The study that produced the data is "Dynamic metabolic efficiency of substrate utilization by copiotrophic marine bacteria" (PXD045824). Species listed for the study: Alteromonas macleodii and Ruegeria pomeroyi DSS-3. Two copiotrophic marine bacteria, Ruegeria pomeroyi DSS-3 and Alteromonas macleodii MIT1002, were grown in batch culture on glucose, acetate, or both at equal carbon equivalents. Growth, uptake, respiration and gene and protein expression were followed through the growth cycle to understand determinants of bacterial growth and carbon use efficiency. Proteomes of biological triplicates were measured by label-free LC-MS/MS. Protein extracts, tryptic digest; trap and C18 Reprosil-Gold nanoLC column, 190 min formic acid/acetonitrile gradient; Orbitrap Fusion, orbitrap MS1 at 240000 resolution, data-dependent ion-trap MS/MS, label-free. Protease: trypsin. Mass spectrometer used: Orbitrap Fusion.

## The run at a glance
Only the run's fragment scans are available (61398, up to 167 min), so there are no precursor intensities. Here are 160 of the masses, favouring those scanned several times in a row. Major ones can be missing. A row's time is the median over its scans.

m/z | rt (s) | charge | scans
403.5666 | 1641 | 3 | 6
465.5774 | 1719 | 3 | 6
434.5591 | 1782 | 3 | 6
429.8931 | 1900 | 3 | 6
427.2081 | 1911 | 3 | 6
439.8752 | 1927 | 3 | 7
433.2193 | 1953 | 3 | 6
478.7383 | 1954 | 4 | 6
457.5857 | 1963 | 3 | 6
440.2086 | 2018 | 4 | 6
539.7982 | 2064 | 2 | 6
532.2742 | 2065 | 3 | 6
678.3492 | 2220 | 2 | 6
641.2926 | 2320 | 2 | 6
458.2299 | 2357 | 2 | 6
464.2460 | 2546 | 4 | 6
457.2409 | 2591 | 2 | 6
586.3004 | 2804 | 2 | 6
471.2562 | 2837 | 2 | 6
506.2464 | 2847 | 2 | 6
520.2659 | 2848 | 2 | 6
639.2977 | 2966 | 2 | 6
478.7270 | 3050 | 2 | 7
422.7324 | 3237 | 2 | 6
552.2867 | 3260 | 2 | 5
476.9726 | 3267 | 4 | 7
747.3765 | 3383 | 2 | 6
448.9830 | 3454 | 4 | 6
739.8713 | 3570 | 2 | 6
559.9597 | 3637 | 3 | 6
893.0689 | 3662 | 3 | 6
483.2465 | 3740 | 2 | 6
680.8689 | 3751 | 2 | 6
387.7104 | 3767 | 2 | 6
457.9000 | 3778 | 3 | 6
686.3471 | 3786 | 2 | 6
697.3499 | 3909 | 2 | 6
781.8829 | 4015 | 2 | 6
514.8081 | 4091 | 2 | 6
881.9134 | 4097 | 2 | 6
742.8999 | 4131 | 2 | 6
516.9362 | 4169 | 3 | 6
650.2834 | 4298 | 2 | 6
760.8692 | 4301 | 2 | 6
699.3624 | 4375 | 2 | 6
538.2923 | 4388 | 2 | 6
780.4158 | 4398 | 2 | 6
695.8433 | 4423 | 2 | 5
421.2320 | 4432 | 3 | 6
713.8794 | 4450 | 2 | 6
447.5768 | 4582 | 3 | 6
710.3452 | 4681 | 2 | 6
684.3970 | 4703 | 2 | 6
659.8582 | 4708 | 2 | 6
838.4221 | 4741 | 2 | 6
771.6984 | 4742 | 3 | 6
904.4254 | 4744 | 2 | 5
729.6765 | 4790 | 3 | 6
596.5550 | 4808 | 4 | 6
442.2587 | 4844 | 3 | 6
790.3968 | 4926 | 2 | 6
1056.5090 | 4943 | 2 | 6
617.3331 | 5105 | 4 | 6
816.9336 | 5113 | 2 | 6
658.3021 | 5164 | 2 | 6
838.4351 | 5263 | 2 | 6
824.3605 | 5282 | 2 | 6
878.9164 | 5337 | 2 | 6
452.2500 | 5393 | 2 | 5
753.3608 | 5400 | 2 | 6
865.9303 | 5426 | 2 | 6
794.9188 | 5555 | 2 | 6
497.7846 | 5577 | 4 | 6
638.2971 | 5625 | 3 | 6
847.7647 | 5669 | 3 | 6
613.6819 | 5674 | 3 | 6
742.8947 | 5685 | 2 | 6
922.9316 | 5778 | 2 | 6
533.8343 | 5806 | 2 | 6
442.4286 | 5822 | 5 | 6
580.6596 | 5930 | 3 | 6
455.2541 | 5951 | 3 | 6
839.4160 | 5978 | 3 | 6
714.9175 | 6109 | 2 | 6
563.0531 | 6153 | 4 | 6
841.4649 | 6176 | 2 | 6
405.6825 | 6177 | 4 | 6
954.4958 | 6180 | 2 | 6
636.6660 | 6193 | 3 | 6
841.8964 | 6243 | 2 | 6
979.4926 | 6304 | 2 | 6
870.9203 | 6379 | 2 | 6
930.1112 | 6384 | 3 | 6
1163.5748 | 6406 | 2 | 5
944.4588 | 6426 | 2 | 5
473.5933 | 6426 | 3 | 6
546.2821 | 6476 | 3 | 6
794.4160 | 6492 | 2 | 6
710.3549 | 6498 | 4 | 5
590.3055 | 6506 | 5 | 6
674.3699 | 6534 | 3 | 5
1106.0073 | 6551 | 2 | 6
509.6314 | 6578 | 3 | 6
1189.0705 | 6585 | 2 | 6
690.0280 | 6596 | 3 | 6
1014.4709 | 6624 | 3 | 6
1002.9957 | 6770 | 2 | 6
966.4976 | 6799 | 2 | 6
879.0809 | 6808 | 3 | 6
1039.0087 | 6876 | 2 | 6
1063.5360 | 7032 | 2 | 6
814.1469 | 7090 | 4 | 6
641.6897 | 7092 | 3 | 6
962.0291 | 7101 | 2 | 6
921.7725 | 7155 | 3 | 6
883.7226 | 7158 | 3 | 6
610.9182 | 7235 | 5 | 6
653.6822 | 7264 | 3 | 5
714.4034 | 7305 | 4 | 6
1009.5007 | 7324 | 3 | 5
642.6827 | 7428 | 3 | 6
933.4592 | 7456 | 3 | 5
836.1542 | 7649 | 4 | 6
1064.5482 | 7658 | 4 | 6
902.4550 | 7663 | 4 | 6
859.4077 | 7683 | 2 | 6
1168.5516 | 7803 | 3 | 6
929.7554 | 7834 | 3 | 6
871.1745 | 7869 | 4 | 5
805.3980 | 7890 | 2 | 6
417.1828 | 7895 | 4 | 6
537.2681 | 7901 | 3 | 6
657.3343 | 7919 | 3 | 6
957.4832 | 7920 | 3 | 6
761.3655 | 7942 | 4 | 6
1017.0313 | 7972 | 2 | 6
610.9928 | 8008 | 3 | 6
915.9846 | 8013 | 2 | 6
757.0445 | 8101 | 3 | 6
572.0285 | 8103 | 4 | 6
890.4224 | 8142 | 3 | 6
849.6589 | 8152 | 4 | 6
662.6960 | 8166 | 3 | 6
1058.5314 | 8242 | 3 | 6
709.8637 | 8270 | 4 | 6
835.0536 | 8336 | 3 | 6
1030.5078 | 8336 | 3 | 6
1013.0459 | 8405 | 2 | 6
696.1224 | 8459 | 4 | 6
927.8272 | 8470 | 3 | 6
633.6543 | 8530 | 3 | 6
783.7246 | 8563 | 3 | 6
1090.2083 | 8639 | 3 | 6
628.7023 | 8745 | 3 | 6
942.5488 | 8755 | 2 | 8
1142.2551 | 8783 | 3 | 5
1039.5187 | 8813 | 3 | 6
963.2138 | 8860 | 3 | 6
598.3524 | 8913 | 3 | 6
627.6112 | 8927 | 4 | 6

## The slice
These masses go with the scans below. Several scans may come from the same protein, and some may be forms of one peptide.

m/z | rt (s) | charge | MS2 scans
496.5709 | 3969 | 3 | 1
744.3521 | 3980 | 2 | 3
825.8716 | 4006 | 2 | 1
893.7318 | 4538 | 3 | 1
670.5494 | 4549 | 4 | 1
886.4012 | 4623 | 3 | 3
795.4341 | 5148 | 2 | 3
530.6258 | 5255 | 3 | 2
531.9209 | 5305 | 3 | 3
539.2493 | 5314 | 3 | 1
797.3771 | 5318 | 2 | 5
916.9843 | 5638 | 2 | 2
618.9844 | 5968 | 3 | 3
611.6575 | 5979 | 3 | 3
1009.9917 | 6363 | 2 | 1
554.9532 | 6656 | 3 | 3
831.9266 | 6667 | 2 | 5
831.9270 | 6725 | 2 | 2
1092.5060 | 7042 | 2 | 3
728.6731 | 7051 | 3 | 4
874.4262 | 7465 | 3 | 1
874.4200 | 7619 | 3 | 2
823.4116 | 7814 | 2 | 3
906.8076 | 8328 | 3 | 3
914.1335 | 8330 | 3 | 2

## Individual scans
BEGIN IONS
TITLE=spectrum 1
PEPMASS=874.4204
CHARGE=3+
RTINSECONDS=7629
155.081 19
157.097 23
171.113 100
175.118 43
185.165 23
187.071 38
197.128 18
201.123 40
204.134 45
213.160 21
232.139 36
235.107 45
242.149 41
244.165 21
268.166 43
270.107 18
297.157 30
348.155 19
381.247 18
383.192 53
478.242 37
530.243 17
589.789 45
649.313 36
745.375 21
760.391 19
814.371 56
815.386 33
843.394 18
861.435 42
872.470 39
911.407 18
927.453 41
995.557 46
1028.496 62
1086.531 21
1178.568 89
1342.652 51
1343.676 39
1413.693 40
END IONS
Putative IDs:
* GLADSFQAAFEAAGGTVTISAAHEDGK 90%
Matched peaks:
171.113  b2
204.134  y2
242.149  b3
348.155  int(AFE)
814.371  y8
843.394  b9-H2O
927.453  y9
1028.496  y10
1342.652  y14
1413.693  y15

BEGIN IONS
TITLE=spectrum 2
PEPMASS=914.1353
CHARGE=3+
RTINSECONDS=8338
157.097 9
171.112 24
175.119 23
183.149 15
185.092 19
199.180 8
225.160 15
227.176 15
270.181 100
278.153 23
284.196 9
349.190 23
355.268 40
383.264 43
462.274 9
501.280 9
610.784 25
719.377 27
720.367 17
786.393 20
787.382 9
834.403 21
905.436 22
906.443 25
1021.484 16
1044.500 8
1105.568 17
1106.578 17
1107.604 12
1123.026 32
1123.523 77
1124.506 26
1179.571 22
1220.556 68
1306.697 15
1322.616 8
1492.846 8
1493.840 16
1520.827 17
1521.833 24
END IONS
Putative IDs:
* IGVILGFTGPIESLTPSMADGAELAMK + a sodium ion in place of a proton (+21.982 Da) (site open) 90%
Matched peaks:
157.097  int(GV)
171.112  b2
185.092  int(PS)
199.180  int(IL-CO)
227.176  int(IL)
270.181  b3
278.153  y2
284.196  int(ILG)
349.190  y3
355.268  a4
383.264  b4
462.274  y4
610.784  y12++
719.377  y7
834.403  y8
905.436  y9
906.443  y9 isotope
1123.026  y22++
1123.523  y22++ isotope
1179.571  y23++
1220.556  y12
1306.697  b13
1520.827  b15
1521.833  b15 isotope

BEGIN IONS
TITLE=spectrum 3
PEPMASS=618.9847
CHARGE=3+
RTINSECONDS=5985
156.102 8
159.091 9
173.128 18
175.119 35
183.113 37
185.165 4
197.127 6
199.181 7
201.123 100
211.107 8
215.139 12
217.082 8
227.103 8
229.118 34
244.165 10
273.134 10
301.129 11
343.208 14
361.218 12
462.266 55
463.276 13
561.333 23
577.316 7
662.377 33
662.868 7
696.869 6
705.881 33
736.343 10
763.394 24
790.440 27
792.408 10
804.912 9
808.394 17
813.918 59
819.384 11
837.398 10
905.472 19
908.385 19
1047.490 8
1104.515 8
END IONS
Putative IDs: unassigned

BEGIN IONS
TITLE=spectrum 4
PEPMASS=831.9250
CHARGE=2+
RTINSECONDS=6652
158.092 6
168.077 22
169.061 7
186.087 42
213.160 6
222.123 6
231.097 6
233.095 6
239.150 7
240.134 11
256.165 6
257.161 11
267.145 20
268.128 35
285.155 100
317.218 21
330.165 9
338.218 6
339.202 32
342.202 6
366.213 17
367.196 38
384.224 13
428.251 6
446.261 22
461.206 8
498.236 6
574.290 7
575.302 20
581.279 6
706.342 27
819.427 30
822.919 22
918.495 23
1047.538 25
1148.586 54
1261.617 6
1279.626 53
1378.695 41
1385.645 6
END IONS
Putative IDs:
* QGVVMTEVLMEEGIK 99%
Matched peaks:
158.092  a2
168.077  b2-H2O
169.061  b2-NH3
186.087  b2
213.160  int(VL)
231.097  int(TE)
233.095  int(MT)
256.165  int(GVV)
257.161  a3
267.145  b3-H2O
268.128  b3-NH3
285.155  b3
317.218  y3
330.165  int(TEV)
342.202  int(EVL)
366.213  b4-H2O
367.196  b4-NH3
384.224  b4
428.251  y4-H2O
446.261  y4
461.206  int(VMTE)
498.236  b5-NH3
575.302  y5
706.342  y6
819.427  y7
822.919  p-H2O++
918.495  y8
1047.538  y9
1148.586  y10
1261.617  y11-H2O
1279.626  y11
1378.695  y12
1385.645  b13-H2O

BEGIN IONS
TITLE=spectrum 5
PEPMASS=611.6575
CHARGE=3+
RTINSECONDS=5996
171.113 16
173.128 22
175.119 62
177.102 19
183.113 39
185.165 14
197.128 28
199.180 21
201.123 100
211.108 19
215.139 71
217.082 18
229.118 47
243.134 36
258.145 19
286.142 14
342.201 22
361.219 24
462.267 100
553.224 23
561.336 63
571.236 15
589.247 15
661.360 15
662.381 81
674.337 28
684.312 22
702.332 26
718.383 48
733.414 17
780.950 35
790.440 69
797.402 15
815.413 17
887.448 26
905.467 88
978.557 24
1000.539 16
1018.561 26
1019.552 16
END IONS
Putative IDs:
* EVTDSGLLLDGATVTSVR 99%
Matched peaks:
171.113  int(GL)
175.119  y1
201.123  a2
211.108  b2-H2O
217.082  int(TD)
229.118  b2
258.145  int(SGL)
286.142  int(LDG)
342.201  int(LLD)
361.219  y3
462.267  y4
561.336  y5
571.236  b6-H2O
589.247  b6
662.381  y6
674.337  a7
684.312  b7-H2O
702.332  b7
733.414  y7
790.440  y8
797.402  b8-H2O
815.413  b8
887.448  y9-H2O
905.467  y9
1000.539  y10-H2O
1018.561  y10

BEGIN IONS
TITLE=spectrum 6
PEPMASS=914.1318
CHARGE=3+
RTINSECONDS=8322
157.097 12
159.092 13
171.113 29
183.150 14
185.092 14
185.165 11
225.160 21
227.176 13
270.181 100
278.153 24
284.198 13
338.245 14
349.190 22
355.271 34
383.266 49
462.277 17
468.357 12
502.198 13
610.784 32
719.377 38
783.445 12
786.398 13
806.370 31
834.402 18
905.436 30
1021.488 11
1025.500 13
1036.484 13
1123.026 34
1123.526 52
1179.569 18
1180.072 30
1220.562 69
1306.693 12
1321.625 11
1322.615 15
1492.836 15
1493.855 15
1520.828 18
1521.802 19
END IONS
The same precursor as scan 2 and at about the same time. Recurring here: that scan's y4, y7, y8, y9, y12, y12++, y22++ and y23++.
Putative IDs:
* IGVILGFTGPIESLTPSMADGAELAMK plus a sodium ion in place of a proton (+21.982 Da), site not determined 90%
Matched peaks:
157.097  int(GV)
171.113  b2
185.092  int(PS)
227.176  int(IL)
270.181  b3
278.153  y2
284.198  int(ILG)
349.190  y3
355.271  a4
383.266  b4
462.277  y4
502.198  int(PSMAD)
610.784  y12++
719.377  y7
834.402  y8
905.436  y9
1036.484  y10
1123.026  y22++
1123.526  y11
1179.569  y23++
1180.072  y23++ isotope
1220.562  y12
1306.693  b13
1321.625  y13
1492.836  a15
1520.828  b15

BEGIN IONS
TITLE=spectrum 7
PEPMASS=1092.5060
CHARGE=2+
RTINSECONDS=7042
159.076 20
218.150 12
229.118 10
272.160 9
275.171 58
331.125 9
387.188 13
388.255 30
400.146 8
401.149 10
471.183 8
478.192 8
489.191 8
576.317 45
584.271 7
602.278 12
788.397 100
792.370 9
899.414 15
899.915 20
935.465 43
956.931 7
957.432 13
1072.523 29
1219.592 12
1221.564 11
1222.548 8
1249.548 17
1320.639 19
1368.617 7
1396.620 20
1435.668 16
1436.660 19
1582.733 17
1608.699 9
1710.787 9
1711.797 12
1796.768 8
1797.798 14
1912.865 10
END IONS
Putative IDs:
* SAIDSGAFDTFHFPDGMIGAK 99%
Matched peaks:
159.076  b2
218.150  y2
229.118  int(ID)
272.160  b3
275.171  y3
331.125  int(DSGA)
387.188  b4
388.255  y4
401.149  int(PDGM)
576.317  y6
584.271  b7-H2O
602.278  b7
788.397  y8
899.414  y17++
899.915  y17++ isotope
935.465  y9
956.931  y18++
957.432  y18++ isotope
1072.523  y10
1219.592  y11
1249.548  b12
1320.639  y12
1368.617  a13
1396.620  b13
1435.668  y13
1436.660  y13 isotope
1582.733  y14
1608.699  b15
1710.787  y16
1711.797  y16 isotope
1796.768  b17
1912.865  y18

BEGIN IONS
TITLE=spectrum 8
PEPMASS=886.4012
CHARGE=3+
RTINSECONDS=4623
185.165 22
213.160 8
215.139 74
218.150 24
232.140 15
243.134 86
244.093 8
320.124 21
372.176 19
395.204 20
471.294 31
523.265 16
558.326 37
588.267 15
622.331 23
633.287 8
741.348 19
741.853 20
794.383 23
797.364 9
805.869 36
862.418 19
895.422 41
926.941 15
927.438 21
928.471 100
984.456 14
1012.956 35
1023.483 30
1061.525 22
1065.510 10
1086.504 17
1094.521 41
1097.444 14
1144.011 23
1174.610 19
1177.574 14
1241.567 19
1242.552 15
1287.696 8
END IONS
Putative IDs:
* LEENFGDEIEGSSGQHPGTDSPGVAK 99%
Matched peaks:
215.139  a2
218.150  y2
243.134  b2
244.093  int(EN)
320.124  int(FGD)
372.176  b3
471.294  y5
558.326  y6
633.287  b5
741.348  y16++
741.853  y16++ isotope
797.364  y17-NH3++
805.869  y17++
862.418  y18++
926.941  y19++
927.438  y19++ isotope
928.471  y10
984.456  y20++
1012.956  y21++
1086.504  y22++

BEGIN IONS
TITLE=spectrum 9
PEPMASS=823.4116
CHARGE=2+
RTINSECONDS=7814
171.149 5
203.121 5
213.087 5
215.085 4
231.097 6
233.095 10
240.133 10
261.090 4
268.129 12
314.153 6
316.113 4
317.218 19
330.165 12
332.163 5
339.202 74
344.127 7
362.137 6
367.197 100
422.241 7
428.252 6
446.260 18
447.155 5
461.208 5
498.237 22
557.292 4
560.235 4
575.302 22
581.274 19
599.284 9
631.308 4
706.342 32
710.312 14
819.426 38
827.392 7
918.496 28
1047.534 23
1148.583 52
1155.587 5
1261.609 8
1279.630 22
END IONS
Relative to scan 4, this peptide measures about 17.03 Da lighter. The peaks in common include that scan's y4, y5, y6, y7, y8, y9, y10 and y11. Shifted by that mass: scan 4's b3 to 268.129, b4 to 367.197.
Putative IDs:
* [Gln->pyro-Glu]-QGVVMTEVLMEEGIK 99%
Matched peaks:
213.087  int(TE-H2O)
215.085  int(MT-H2O)
231.097  int(TE)
233.095  int(MT)
240.133  a3
261.090  int(ME)
268.129  b3
314.153  int(VMT-H2O)
316.113  int(EEG)
317.218  y3
330.165  int(TEV)
332.163  int(VMT)
339.202  a4
344.127  int(MTE-H2O)
362.137  int(MTE)
367.197  b4
428.252  y4-H2O
446.260  y4
447.155  int(MEEG)
461.208  int(VMTE)
498.237  b5
557.292  y5-H2O
575.302  y5
581.274  b6-H2O
599.284  b6
631.308  y11-H2O++
706.342  y6
710.312  b7-H2O
819.426  y7
827.392  b8
918.496  y8
1047.534  y9
1148.583  y10
1261.609  y11-H2O
1279.630  y11

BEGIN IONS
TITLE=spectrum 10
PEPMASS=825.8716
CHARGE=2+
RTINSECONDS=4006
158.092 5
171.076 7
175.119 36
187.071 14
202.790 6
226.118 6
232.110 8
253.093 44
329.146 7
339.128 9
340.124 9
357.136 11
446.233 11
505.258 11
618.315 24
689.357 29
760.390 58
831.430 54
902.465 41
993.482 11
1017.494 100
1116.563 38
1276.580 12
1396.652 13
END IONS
Putative IDs:
* ADSTC[Carbamidomethyl]VDAAAATAAAER 99%
Matched peaks:
158.092  y1-NH3
175.119  y1
187.071  b2
329.146  int(DAAA)
357.136  b4-H2O
446.233  y4
618.315  y6
689.357  y7
760.390  y8
831.430  y9
902.465  y10
1017.494  y11
1116.563  y12
1276.580  y13

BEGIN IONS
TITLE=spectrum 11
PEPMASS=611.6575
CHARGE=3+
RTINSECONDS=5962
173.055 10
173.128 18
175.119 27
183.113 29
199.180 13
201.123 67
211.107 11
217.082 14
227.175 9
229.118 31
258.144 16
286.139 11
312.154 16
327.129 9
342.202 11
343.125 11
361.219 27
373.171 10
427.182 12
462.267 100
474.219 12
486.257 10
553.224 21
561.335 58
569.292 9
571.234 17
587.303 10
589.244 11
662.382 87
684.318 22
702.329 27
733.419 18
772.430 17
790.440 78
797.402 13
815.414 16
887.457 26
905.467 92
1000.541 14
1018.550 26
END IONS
The same precursor as scan 5. Shared peaks include scan 5's y3, y4, y5, y6, y7, y8, y9 and y10.
Putative IDs:
* EVTDSGLLLDGATVTSVR 99%
Matched peaks:
173.055  int(DG)
175.119  y1
199.180  int(LL-CO)
201.123  a2
211.107  b2-H2O
217.082  int(TD)
227.175  int(LL)
229.118  b2
258.144  int(SGL)
286.139  int(LDG)
312.154  b3-H2O
342.202  int(LLD)
361.219  y3
373.171  int(DSGL)
427.182  b4-H2O
462.267  y4
561.335  y5
571.234  b6-H2O
589.244  b6
662.382  y6
684.318  b7-H2O
702.329  b7
733.419  y7
772.430  y8-H2O
790.440  y8
797.402  b8-H2O
815.414  b8
887.457  y9-H2O
905.467  y9
1000.541  y10-H2O
1018.550  y10

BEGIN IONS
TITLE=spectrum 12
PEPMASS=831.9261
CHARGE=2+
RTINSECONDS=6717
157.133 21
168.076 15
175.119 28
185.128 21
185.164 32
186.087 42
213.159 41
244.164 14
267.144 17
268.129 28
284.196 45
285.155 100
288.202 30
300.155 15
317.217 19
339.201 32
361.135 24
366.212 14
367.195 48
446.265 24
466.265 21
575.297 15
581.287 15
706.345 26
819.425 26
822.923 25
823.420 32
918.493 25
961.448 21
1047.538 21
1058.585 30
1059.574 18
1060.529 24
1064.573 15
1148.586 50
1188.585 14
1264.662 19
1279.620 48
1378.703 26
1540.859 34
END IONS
Same precursor as scan 4. The peaks in common include that scan's y5, y6, y7, y8, y9, y10, y11 and y12.
Putative IDs:
* QGVVMTEVLMEEGIK 99%
Matched peaks:
168.076  b2-H2O
185.164  int(VL-CO)
186.087  b2
213.159  int(VL)
267.144  b3-H2O
268.129  b3-NH3
285.155  b3
300.155  int(EGI)
317.217  y3
366.212  b4-H2O
367.195  b4-NH3
446.265  y4
575.297  y5
706.345  y6
819.425  y7
822.923  p-H2O++
823.420  p-NH3++
918.493  y8
1047.538  y9
1148.586  y10
1279.620  y11
1378.703  y12

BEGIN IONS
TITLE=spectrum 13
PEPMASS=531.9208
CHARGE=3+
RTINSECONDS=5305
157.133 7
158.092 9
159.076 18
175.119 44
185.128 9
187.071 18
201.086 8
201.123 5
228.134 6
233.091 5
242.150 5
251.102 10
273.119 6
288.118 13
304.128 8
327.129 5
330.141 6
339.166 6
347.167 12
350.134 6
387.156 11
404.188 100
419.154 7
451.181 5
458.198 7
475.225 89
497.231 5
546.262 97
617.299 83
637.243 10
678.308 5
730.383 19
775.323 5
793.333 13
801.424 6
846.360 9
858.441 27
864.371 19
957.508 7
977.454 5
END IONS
Putative IDs:
* ADYSAEVGALAAAGGDR 99%
Matched peaks:
157.133  int(AL-CO)
158.092  y1-NH3
159.076  a2
175.119  y1
185.128  int(AL)
187.071  b2
201.086  int(AE)
228.134  int(VGA)
233.091  int(YS-H2O)
242.150  int(GAL)
251.102  int(YS)
273.119  y2-NH3
288.118  int(SAE)
330.141  y3-NH3
347.167  y3
350.134  b3
404.188  y4
419.154  b4-H2O
451.181  int(YSAE)
458.198  y5-NH3
475.225  y5
546.262  y6
617.299  y7
637.243  b6
730.383  y8
775.323  b8-H2O
793.333  b8
801.424  y9
846.360  b9-H2O
858.441  y10
864.371  b9
957.508  y11
977.454  b10

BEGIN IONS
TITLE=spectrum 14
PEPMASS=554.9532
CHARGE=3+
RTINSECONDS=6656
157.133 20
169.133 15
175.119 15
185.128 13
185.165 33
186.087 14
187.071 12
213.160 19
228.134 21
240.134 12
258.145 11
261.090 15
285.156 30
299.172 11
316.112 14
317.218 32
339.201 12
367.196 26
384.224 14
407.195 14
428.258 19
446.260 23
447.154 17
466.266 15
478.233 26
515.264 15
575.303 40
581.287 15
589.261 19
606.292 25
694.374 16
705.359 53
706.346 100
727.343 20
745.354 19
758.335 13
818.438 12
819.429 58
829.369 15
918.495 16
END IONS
The same neutral mass as scan 12, in a different charge state. Recurring here: scan 12's b2, b3, y3, y4, y5, y6, y7 and y8.
Putative IDs:
* QGVVMTEVLMEEGIK 99%
Matched peaks:
185.165  int(VL-CO)
186.087  b2
187.071  int(EG)
213.160  int(VL)
261.090  int(ME)
285.156  b3
316.112  int(EEG)
317.218  y3
367.196  b4-NH3
384.224  b4
446.260  y4
447.154  int(MEEG)
515.264  b5
575.303  y5
706.346  y6
727.343  b7-H2O
745.354  b7
819.429  y7
918.495  y8

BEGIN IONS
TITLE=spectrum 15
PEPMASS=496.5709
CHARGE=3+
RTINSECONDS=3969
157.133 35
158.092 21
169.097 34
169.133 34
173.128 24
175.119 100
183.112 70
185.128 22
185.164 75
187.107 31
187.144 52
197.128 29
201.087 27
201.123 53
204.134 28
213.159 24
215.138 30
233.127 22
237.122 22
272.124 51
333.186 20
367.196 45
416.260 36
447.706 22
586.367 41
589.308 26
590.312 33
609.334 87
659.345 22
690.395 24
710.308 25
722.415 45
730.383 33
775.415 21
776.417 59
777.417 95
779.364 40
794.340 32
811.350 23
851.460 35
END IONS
Putative IDs:
* EVALTYTNNDYGK 90%
Matched peaks:
187.107  y2-NH3
201.123  a2
204.134  y2
367.196  y3
659.345  b6-H2O
710.308  y6
794.340  y7-NH3
811.350  y7

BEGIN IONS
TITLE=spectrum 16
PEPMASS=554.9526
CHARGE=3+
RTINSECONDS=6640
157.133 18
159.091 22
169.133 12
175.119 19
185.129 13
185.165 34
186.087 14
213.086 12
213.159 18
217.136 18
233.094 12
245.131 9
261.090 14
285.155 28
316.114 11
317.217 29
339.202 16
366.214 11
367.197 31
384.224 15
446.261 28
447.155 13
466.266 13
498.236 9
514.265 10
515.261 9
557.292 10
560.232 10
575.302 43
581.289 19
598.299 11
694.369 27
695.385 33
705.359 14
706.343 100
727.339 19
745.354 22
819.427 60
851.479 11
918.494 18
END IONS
The same neutral mass as scan 4, in a different charge state and at about the same time. The peaks in common include scan 4's b3, b4, y3, y4, y5, y6, y7 and y8.
Putative IDs:
* QGVVMTEVLMEEGIK 99%
Matched peaks:
185.165  int(VL-CO)
186.087  b2
213.159  int(VL)
217.136  int(LM-CO)
233.094  int(MT)
245.131  int(LM)
261.090  int(ME)
285.155  b3
316.114  int(EEG)
317.217  y3
366.214  b4-H2O
367.197  b4-NH3
384.224  b4
446.261  y4
447.155  int(MEEG)
498.236  b5-NH3
515.261  b5
557.292  y5-H2O
575.302  y5
598.299  b6-H2O
706.343  y6
727.339  b7-H2O
745.354  b7
819.427  y7
918.494  y8

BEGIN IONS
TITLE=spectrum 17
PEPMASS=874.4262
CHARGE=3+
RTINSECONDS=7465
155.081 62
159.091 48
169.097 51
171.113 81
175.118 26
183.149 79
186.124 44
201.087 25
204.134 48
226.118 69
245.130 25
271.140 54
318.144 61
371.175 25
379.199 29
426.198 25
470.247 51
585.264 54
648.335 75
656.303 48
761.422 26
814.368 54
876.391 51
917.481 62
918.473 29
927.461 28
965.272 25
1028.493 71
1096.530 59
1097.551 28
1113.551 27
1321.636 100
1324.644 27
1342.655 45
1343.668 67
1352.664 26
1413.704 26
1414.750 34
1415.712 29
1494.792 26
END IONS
Same precursor as scan 1, but 3 min earlier. Recurring here: that scan's b2, y2, y8, y9, y10, y14 and y15.
Putative IDs:
* GLADSFQAAFEAAGGTVTISAAHEDGK 90%
Matched peaks:
171.113  b2
186.124  y2-H2O
204.134  y2
271.140  int(QAA)
426.198  b5-H2O
585.264  y5
656.303  y6
814.368  y8
927.461  y9
1028.493  y10
1324.644  y14-H2O
1342.655  y14
1343.668  y14 isotope
1413.704  y15

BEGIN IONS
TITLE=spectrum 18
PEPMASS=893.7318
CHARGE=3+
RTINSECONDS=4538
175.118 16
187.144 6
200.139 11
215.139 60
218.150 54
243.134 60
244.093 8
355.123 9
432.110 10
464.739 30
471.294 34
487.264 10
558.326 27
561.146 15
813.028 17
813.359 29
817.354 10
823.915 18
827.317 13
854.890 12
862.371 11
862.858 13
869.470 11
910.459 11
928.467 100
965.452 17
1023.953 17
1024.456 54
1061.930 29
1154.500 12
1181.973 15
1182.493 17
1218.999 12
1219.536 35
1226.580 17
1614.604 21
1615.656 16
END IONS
Putative IDs:
* LEENFGDEIEGSSGQHPGTDSPGVAK with a sodium ion in place of a proton (+21.982 Da) (unlocalised) 40%
Matched peaks:
200.139  y2-H2O
215.139  a2
218.150  y2
243.134  b2
244.093  int(EN)
464.739  y10++
471.294  y5
558.326  y6
827.317  b7
910.459  y10-H2O
928.467  y10
1023.953  y21++
1154.500  y23++
1181.973  b23++

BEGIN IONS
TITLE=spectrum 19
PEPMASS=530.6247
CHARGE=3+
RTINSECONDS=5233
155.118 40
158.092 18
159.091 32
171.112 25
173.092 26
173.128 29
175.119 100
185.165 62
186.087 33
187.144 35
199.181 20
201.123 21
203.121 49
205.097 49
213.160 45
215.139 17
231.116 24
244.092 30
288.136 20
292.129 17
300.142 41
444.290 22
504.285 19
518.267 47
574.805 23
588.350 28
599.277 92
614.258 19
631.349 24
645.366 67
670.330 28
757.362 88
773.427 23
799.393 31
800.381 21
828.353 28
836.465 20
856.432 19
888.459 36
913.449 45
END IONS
Putative IDs:
* LVVAGYVDQGGSGIVR 90%
Matched peaks:
158.092  y1-NH3
175.119  y1
185.165  a2
213.160  b2
292.129  int(AGY)
444.290  y4
588.350  y6
645.366  y7
773.427  y8
888.459  y9

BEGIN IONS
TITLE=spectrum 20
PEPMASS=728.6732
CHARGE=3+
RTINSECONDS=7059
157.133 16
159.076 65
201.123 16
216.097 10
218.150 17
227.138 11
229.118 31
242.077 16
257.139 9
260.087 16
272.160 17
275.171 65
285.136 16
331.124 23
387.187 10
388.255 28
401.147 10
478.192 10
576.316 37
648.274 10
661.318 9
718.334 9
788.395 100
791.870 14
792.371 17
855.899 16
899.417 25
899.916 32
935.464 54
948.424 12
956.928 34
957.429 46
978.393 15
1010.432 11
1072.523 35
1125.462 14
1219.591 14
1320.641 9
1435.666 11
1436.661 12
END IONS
The same neutral mass as scan 7, at another charge and at about the same time. The peaks in common include scan 7's y8, y9, y10, y11, y12, y13, y17++ and y18++.
Putative IDs:
* SAIDSGAFDTFHFPDGMIGAK 99%
Matched peaks:
159.076  b2
201.123  y2-NH3
216.097  int(SGA)
218.150  y2
229.118  int(ID)
242.077  int(DSG-H2O)
257.139  int(FH-CO)
260.087  int(DSG)
272.160  b3
275.171  y3
285.136  int(FH)
331.124  int(DSGA)
387.187  b4
388.255  y4
401.147  int(PDGM)
576.316  y6
718.334  y13++
788.395  y8
791.870  y14++
792.371  y14++ isotope
855.899  y16++
899.417  y17++
899.916  y17++ isotope
935.464  y9
956.928  y18++
957.429  y18++ isotope
1072.523  y10
1219.591  y11
1320.641  y12
1435.666  y13
1436.661  y13 isotope

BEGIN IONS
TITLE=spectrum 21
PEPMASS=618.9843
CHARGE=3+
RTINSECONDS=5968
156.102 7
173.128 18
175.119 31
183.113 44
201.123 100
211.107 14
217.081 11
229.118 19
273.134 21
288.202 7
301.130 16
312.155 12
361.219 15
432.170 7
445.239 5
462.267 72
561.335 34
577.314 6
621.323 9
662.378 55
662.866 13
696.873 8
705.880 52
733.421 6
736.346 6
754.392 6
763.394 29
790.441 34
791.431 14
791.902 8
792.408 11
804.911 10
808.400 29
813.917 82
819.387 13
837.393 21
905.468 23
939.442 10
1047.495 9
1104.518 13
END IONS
Putative IDs: unidentified

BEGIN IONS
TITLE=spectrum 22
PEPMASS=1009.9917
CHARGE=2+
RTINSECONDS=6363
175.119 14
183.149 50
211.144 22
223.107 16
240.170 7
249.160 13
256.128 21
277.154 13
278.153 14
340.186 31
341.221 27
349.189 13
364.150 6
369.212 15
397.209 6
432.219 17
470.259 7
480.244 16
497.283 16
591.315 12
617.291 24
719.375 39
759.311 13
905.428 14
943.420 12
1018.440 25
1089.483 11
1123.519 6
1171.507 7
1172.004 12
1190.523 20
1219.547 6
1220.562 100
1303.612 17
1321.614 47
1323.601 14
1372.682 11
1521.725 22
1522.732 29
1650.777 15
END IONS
Relative to scan 6, this peptide measures about 721.40 Da lighter. The peaks in common include scan 6's y2, y3, y7, y11, y12 and y13.
Putative IDs:
* TGPIESLTPSMADGAELAMK 99%
Matched peaks:
183.149  int(PI-CO)
211.144  int(PI)
256.128  b3
278.153  y2
340.186  int(PIE)
349.189  y3
369.212  b4
397.209  int(GPIE)
480.244  b5-H2O
591.315  y5
719.375  y7
1123.519  y11
1220.562  y12
1321.614  y13
1521.725  y15
1522.732  y15 isotope
1650.777  y16

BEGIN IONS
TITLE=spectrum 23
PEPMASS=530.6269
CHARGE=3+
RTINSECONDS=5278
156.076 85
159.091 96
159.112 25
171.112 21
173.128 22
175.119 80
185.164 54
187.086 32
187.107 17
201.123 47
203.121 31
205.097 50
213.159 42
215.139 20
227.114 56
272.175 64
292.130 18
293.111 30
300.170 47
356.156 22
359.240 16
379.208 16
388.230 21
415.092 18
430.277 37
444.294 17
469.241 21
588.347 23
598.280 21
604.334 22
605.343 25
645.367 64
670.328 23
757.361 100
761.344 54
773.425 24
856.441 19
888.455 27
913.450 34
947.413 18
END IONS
Same precursor as scan 19. Shared peaks include that scan's b2, y1, y4, y6, y7, y8 and y9.
Putative IDs:
* LVVAGYVDQGGSGIVR 90%
Matched peaks:
175.119  y1
185.164  a2
213.159  b2
292.130  int(AGY)
444.294  y4
588.347  y6
645.367  y7
773.425  y8
888.455  y9

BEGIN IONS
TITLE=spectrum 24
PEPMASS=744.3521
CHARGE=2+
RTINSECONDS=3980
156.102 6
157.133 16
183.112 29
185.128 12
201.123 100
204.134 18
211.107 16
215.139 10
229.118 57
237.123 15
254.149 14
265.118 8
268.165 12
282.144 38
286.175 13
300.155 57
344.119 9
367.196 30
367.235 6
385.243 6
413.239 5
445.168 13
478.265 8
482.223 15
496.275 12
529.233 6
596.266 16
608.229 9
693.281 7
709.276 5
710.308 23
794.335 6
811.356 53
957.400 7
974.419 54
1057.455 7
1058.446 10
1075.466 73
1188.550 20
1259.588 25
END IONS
Same neutral mass as scan 15, at another charge and at about the same time. Shared peaks include scan 15's y2, y3, y6 and y7.
Putative IDs:
* EVALTYTNNDYGK 99%
Matched peaks:
157.133  int(AL-CO)
185.128  int(AL)
201.123  a2
204.134  y2
211.107  b2-H2O
215.139  int(LT)
229.118  b2
237.123  int(TY-CO)
265.118  int(TY)
268.165  int(ALT-H2O)
282.144  b3-H2O
286.175  int(ALT)
300.155  b3
344.119  int(NND)
367.196  y3
385.243  a4
413.239  b4
445.168  int(TNND)
482.223  y4
496.275  b5-H2O
529.233  y9-H2O++
596.266  y5
693.281  y6-NH3
710.308  y6
794.335  y7-NH3
811.356  y7
957.400  y8-NH3
974.419  y8
1057.455  y9-H2O
1058.446  y9-NH3
1075.466  y9
1188.550  y10
1259.588  y11

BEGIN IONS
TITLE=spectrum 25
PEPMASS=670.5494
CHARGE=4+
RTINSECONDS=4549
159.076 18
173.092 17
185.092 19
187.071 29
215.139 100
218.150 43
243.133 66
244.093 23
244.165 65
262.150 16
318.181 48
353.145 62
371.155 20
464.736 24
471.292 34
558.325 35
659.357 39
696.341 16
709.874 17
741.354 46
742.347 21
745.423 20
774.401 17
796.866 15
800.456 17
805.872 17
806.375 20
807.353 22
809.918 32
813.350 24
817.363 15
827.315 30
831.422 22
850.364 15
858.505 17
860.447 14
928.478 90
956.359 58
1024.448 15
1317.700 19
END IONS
Putative IDs:
* LEENFGDEIEGSSGQHPGTDSPGVAK + a sodium ion in place of a proton (+21.982 Da) (site open) 40%
Matched peaks:
159.076  int(GT)
185.092  int(SP)
187.071  int(EG)
215.139  a2
218.150  y2
243.133  b2
244.093  int(EN)
371.155  int(PGTD)
464.736  y10++
471.292  y5
558.325  y6
741.354  y16++
774.401  y8
796.866  y17-H2O++
805.872  y17++
806.375  y17++ isotope
827.315  b7
831.422  y9
928.478  y10
956.359  b8

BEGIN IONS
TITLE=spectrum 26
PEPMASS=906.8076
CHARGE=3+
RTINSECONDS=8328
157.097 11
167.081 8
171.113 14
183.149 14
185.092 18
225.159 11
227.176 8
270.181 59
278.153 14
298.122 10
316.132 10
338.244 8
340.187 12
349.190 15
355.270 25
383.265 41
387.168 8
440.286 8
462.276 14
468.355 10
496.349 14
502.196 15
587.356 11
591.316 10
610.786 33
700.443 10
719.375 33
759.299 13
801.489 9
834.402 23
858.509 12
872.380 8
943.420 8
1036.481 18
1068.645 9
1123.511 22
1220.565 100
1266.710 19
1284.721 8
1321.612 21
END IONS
Relative to scan 6, the neutral mass is about 21.97 Da lighter. The peaks in common include scan 6's y4, y7, y8, y10, y11, y12, y12++ and y13. Shifted by that mass: scan 6's b13 to 1284.721.
Putative IDs:
* IGVILGFTGPIESLTPSMADGAELAMK 99%
Matched peaks:
157.097  int(GV)
167.081  int(PS-H2O)
171.113  b2
185.092  int(PS)
227.176  int(IL)
270.181  b3
278.153  y2
298.122  int(PSM-H2O)
316.132  int(PSM)
340.187  int(PIE)
349.190  y3
355.270  a4
383.265  b4
387.168  int(PSMA)
462.276  y4
468.355  a5
496.349  b5
502.196  int(PSMAD)
591.316  y5
610.786  y12++
700.443  b7
719.375  y7
801.489  b8
834.402  y8
858.509  b9
1036.481  y10
1068.645  b11
1123.511  y11
1220.565  y12
1266.710  b13-H2O
1284.721  b13
1321.612  y13

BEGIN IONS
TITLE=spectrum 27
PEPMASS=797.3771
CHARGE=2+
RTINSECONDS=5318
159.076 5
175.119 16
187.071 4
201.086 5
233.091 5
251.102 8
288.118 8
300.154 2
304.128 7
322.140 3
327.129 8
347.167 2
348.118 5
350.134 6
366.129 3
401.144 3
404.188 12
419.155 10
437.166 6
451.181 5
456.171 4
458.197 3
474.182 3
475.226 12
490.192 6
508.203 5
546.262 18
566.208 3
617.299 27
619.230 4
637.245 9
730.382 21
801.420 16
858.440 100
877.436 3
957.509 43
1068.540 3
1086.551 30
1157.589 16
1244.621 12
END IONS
Same neutral mass as scan 13, at another charge and at about the same time. Shared peaks include that scan's y4, y5, y6, y7, y8, y9, y10 and y11.
Putative IDs:
* ADYSAEVGALAAAGGDR 99%
Matched peaks:
159.076  a2
175.119  y1
187.071  b2
201.086  int(AE)
233.091  int(YS-H2O)
251.102  int(YS)
288.118  int(SAE)
300.154  int(AEV)
322.140  a3
347.167  y3
348.118  int(DYS-H2O)
350.134  b3
366.129  int(DYS)
404.188  y4
419.155  b4-H2O
437.166  b4
451.181  int(YSAE)
458.197  y5-NH3
475.226  y5
490.192  b5-H2O
508.203  b5
546.262  y6
617.299  y7
619.230  b6-H2O
637.245  b6
730.382  y8
801.420  y9
858.440  y10
957.509  y11
1068.540  y12-H2O
1086.551  y12
1157.589  y13
1244.621  y14

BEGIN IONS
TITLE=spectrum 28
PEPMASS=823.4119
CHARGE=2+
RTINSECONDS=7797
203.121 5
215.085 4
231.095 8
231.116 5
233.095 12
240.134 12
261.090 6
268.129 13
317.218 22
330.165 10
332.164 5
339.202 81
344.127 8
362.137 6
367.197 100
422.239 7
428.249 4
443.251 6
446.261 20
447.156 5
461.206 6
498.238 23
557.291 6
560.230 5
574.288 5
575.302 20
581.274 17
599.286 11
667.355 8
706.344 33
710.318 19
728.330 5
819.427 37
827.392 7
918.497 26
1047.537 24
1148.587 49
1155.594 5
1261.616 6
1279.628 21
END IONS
The same precursor as scan 9 and at about the same time. Recurring here: that scan's y4, y5, y6, y7, y8, y9, y10 and y11.
Putative IDs:
* [Gln->pyro-Glu]-QGVVMTEVLMEEGIK 99%
Matched peaks:
203.121  int(VM-CO)
215.085  int(MT-H2O)
231.095  int(TE)
231.116  int(VM)
233.095  int(MT)
240.134  a3
261.090  int(ME)
268.129  b3
317.218  y3
330.165  int(TEV)
332.164  int(VMT)
339.202  a4
344.127  int(MTE-H2O)
362.137  int(MTE)
367.197  b4
428.249  y4-H2O
443.251  int(TEVL)
446.261  y4
447.156  int(MEEG)
461.206  int(VMTE)
498.238  b5
557.291  y5-H2O
575.302  y5
581.274  b6-H2O
599.286  b6
706.344  y6
710.318  b7-H2O
728.330  b7
819.427  y7
827.392  b8
918.497  y8
1047.537  y9
1148.587  y10
1261.616  y11-H2O
1279.628  y11

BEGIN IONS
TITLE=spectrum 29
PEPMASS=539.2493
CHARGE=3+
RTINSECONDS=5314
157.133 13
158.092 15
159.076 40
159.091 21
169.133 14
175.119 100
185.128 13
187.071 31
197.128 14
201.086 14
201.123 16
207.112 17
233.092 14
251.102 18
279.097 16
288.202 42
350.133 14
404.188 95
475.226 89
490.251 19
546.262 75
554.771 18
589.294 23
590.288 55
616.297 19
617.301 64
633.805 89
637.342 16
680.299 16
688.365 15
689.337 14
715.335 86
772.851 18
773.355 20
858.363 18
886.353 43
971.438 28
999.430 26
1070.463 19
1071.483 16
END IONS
Compared with scan 13, this peptide measures about 21.99 Da heavier. The peaks in common include scan 13's b2, b3, y1, y4, y5, y6 and y7. Shifted by that mass: scan 13's b9 to 886.353, b10 to 999.430.
Putative IDs:
* ADYSAEVGALAAAGGDR with a sodium ion in place of a proton (+21.982 Da); the site is not settled 90%
Matched peaks:
157.133  int(AL-CO)
158.092  y1-NH3
159.076  a2
175.119  y1
185.128  int(AL)
187.071  b2
233.092  int(YS-H2O)
251.102  int(YS)
279.097  int(DY)
350.133  b3
404.188  y4
475.226  y5
546.262  y6
554.771  y12++
590.288  y13++
617.301  y7
633.805  y14++
715.335  y15++
772.851  y16++
773.355  y16++ isotope
858.363  a9
886.353  b9
971.438  a10
999.430  b10

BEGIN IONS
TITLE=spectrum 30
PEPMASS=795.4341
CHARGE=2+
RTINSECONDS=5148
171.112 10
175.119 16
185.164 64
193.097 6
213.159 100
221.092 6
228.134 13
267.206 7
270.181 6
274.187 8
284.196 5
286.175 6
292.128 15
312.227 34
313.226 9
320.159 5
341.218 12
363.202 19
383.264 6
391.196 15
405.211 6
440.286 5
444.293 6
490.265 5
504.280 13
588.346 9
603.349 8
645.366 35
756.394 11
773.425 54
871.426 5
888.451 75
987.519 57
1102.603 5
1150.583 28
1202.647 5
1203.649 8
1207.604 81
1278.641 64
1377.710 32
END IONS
Same neutral mass as scan 19, at another charge. The peaks in common include that scan's b2, y1, y4, y6, y7, y8 and y9.
Putative IDs:
* LVVAGYVDQGGSGIVR 99%
Matched peaks:
171.112  int(VA)
175.119  y1
185.164  a2
193.097  int(GY-CO)
213.159  b2
221.092  int(GY)
228.134  int(VAG)
270.181  int(VVA)
274.187  y2
292.128  int(AGY)
312.227  b3
320.159  int(GYV)
383.264  b4
391.196  int(VAGY)
440.286  b5
444.293  y4
588.346  y6
603.349  b6
645.366  y7
756.394  y8-NH3
773.425  y8
871.426  y9-NH3
888.451  y9
987.519  y10
1150.583  y11
1207.604  y12
1278.641  y13
1377.710  y14

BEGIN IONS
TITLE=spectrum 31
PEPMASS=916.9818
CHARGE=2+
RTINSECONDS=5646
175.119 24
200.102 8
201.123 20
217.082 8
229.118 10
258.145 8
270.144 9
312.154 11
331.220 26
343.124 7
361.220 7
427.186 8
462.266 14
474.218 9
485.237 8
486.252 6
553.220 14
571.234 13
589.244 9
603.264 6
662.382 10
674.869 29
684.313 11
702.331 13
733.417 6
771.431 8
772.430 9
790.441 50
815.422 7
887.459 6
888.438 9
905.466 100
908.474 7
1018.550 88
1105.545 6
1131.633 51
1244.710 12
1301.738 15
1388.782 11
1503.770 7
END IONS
The same neutral mass as scan 5, in a different charge state, but 6 min earlier. Shared peaks include scan 5's y1, y3, y4, y6, y7, y8, y9 and y10.
Putative IDs:
* EVTDSGLLLDGATVTSVR 99%
Matched peaks:
175.119  y1
201.123  a2
217.082  int(TD)
229.118  b2
258.145  int(SGL)
312.154  b3-H2O
361.220  y3
427.186  b4-H2O
462.266  y4
571.234  b6-H2O
589.244  b6
662.382  y6
684.313  b7-H2O
702.331  b7
733.417  y7
772.430  y8-H2O
790.441  y8
815.422  b8
887.459  y9-H2O
888.438  y9-NH3
905.466  y9
908.474  p-NH3++
1018.550  y10
1131.633  y11
1244.710  y12
1301.738  y13
1388.782  y14

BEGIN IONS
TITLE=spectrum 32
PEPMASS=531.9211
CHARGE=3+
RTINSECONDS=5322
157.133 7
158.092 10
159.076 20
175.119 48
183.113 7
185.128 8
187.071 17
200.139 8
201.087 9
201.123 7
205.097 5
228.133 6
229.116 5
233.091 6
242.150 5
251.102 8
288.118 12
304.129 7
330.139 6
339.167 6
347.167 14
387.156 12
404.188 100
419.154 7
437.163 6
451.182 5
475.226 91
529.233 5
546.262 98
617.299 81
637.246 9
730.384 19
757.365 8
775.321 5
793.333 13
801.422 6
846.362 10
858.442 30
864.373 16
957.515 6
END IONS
Same precursor as scan 13 and at about the same time. The peaks in common include scan 13's y4, y5, y6, y7, y8, y9, y10 and y11.
Putative IDs:
* ADYSAEVGALAAAGGDR 99%
Matched peaks:
157.133  int(AL-CO)
158.092  y1-NH3
159.076  a2
175.119  y1
185.128  int(AL)
187.071  b2
201.087  int(AE)
201.123  int(EV-CO)
228.133  int(VGA)
229.116  int(EV)
233.091  int(YS-H2O)
242.150  int(GAL)
251.102  int(YS)
288.118  int(SAE)
330.139  y3-NH3
347.167  y3
404.188  y4
419.154  b4-H2O
437.163  b4
451.182  int(YSAE)
475.226  y5
529.233  y6-NH3
546.262  y6
617.299  y7
637.246  b6
730.384  y8
775.321  b8-H2O
793.333  b8
801.422  y9
846.362  b9-H2O
858.442  y10
864.373  b9
957.515  y11

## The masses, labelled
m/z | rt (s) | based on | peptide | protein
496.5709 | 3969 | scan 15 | EVALTYTNNDYGK | Branched-chain amino acid ABC transporter, periplasmic substrate-binding protein (Q5LS31)
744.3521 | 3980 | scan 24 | EVALTYTNNDYGK | Branched-chain amino acid ABC transporter, periplasmic substrate-binding protein (Q5LS31)
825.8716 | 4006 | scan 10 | ADSTC[Carbamidomethyl]VDAAAATAAAER | Branched-chain amino acid ABC transporter, periplasmic substrate-binding protein (Q5LS31)
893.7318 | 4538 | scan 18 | LEENFGDEIEGSSGQHPGTDSPGVAK with a sodium ion in place of a proton (+21.982 Da) (unlocalised) (only a guess) | Branched-chain amino acid ABC transporter, periplasmic substrate-binding protein (Q5LS31), if the peptide is right
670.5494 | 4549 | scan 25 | LEENFGDEIEGSSGQHPGTDSPGVAK + a sodium ion in place of a proton (+21.982 Da) (site open) (only a guess) | Branched-chain amino acid ABC transporter, periplasmic substrate-binding protein (Q5LS31), if the peptide is right
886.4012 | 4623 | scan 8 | LEENFGDEIEGSSGQHPGTDSPGVAK | Branched-chain amino acid ABC transporter, periplasmic substrate-binding protein (Q5LS31)
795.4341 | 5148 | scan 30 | LVVAGYVDQGGSGIVR | Branched-chain amino acid ABC transporter, periplasmic substrate-binding protein (Q5LS31)
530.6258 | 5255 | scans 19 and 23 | LVVAGYVDQGGSGIVR | Branched-chain amino acid ABC transporter, periplasmic substrate-binding protein (Q5LS31)
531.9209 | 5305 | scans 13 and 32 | ADYSAEVGALAAAGGDR | Branched-chain amino acid ABC transporter, periplasmic substrate-binding protein (Q5LS31)
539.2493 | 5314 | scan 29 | ADYSAEVGALAAAGGDR + a sodium ion in place of a proton (+21.982 Da) (site open) | Branched-chain amino acid ABC transporter, periplasmic substrate-binding protein (Q5LS31)
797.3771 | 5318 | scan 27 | ADYSAEVGALAAAGGDR | Branched-chain amino acid ABC transporter, periplasmic substrate-binding protein (Q5LS31)
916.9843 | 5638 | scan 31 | EVTDSGLLLDGATVTSVR | Branched-chain amino acid ABC transporter, periplasmic substrate-binding protein (Q5LS31)
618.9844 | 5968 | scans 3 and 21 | no label | -
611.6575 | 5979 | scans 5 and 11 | EVTDSGLLLDGATVTSVR | Branched-chain amino acid ABC transporter, periplasmic substrate-binding protein (Q5LS31)
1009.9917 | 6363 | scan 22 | TGPIESLTPSMADGAELAMK | Branched-chain amino acid ABC transporter, periplasmic substrate-binding protein (Q5LS31)
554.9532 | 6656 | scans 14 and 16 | QGVVMTEVLMEEGIK | Branched-chain amino acid ABC transporter, periplasmic substrate-binding protein (Q5LS31)
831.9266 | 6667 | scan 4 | QGVVMTEVLMEEGIK | Branched-chain amino acid ABC transporter, periplasmic substrate-binding protein (Q5LS31)
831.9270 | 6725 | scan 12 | QGVVMTEVLMEEGIK | Branched-chain amino acid ABC transporter, periplasmic substrate-binding protein (Q5LS31)
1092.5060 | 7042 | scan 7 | SAIDSGAFDTFHFPDGMIGAK | Branched-chain amino acid ABC transporter, periplasmic substrate-binding protein (Q5LS31)
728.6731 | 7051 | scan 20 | SAIDSGAFDTFHFPDGMIGAK | Branched-chain amino acid ABC transporter, periplasmic substrate-binding protein (Q5LS31)
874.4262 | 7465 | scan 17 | GLADSFQAAFEAAGGTVTISAAHEDGK | Branched-chain amino acid ABC transporter, periplasmic substrate-binding protein (Q5LS31)
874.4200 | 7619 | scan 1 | GLADSFQAAFEAAGGTVTISAAHEDGK | Branched-chain amino acid ABC transporter, periplasmic substrate-binding protein (Q5LS31)
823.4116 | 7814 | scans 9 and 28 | [Gln->pyro-Glu]-QGVVMTEVLMEEGIK | Branched-chain amino acid ABC transporter, periplasmic substrate-binding protein (Q5LS31)
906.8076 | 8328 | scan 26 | IGVILGFTGPIESLTPSMADGAELAMK | Branched-chain amino acid ABC transporter, periplasmic substrate-binding protein (Q5LS31)
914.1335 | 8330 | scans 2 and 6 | IGVILGFTGPIESLTPSMADGAELAMK plus a sodium ion in place of a proton (+21.982 Da), site not determined | Branched-chain amino acid ABC transporter, periplasmic substrate-binding protein (Q5LS31)

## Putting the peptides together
- Scans 1, 2, 4, 5, 6, 7, 8, 9, 10, 11, 12, 13, 14, 15, 16, 17, 19, 20, 22, 23, 24, 26, 27, 28, 29, 30, 31 and 32: 11 peptides of Branched-chain amino acid ABC transporter, periplasmic substrate-binding protein (SPO1939, Q5LS31). These scans cover residues 29-90 and 153-287 of its 397 residues. Scans 18 and 25 may belong here too.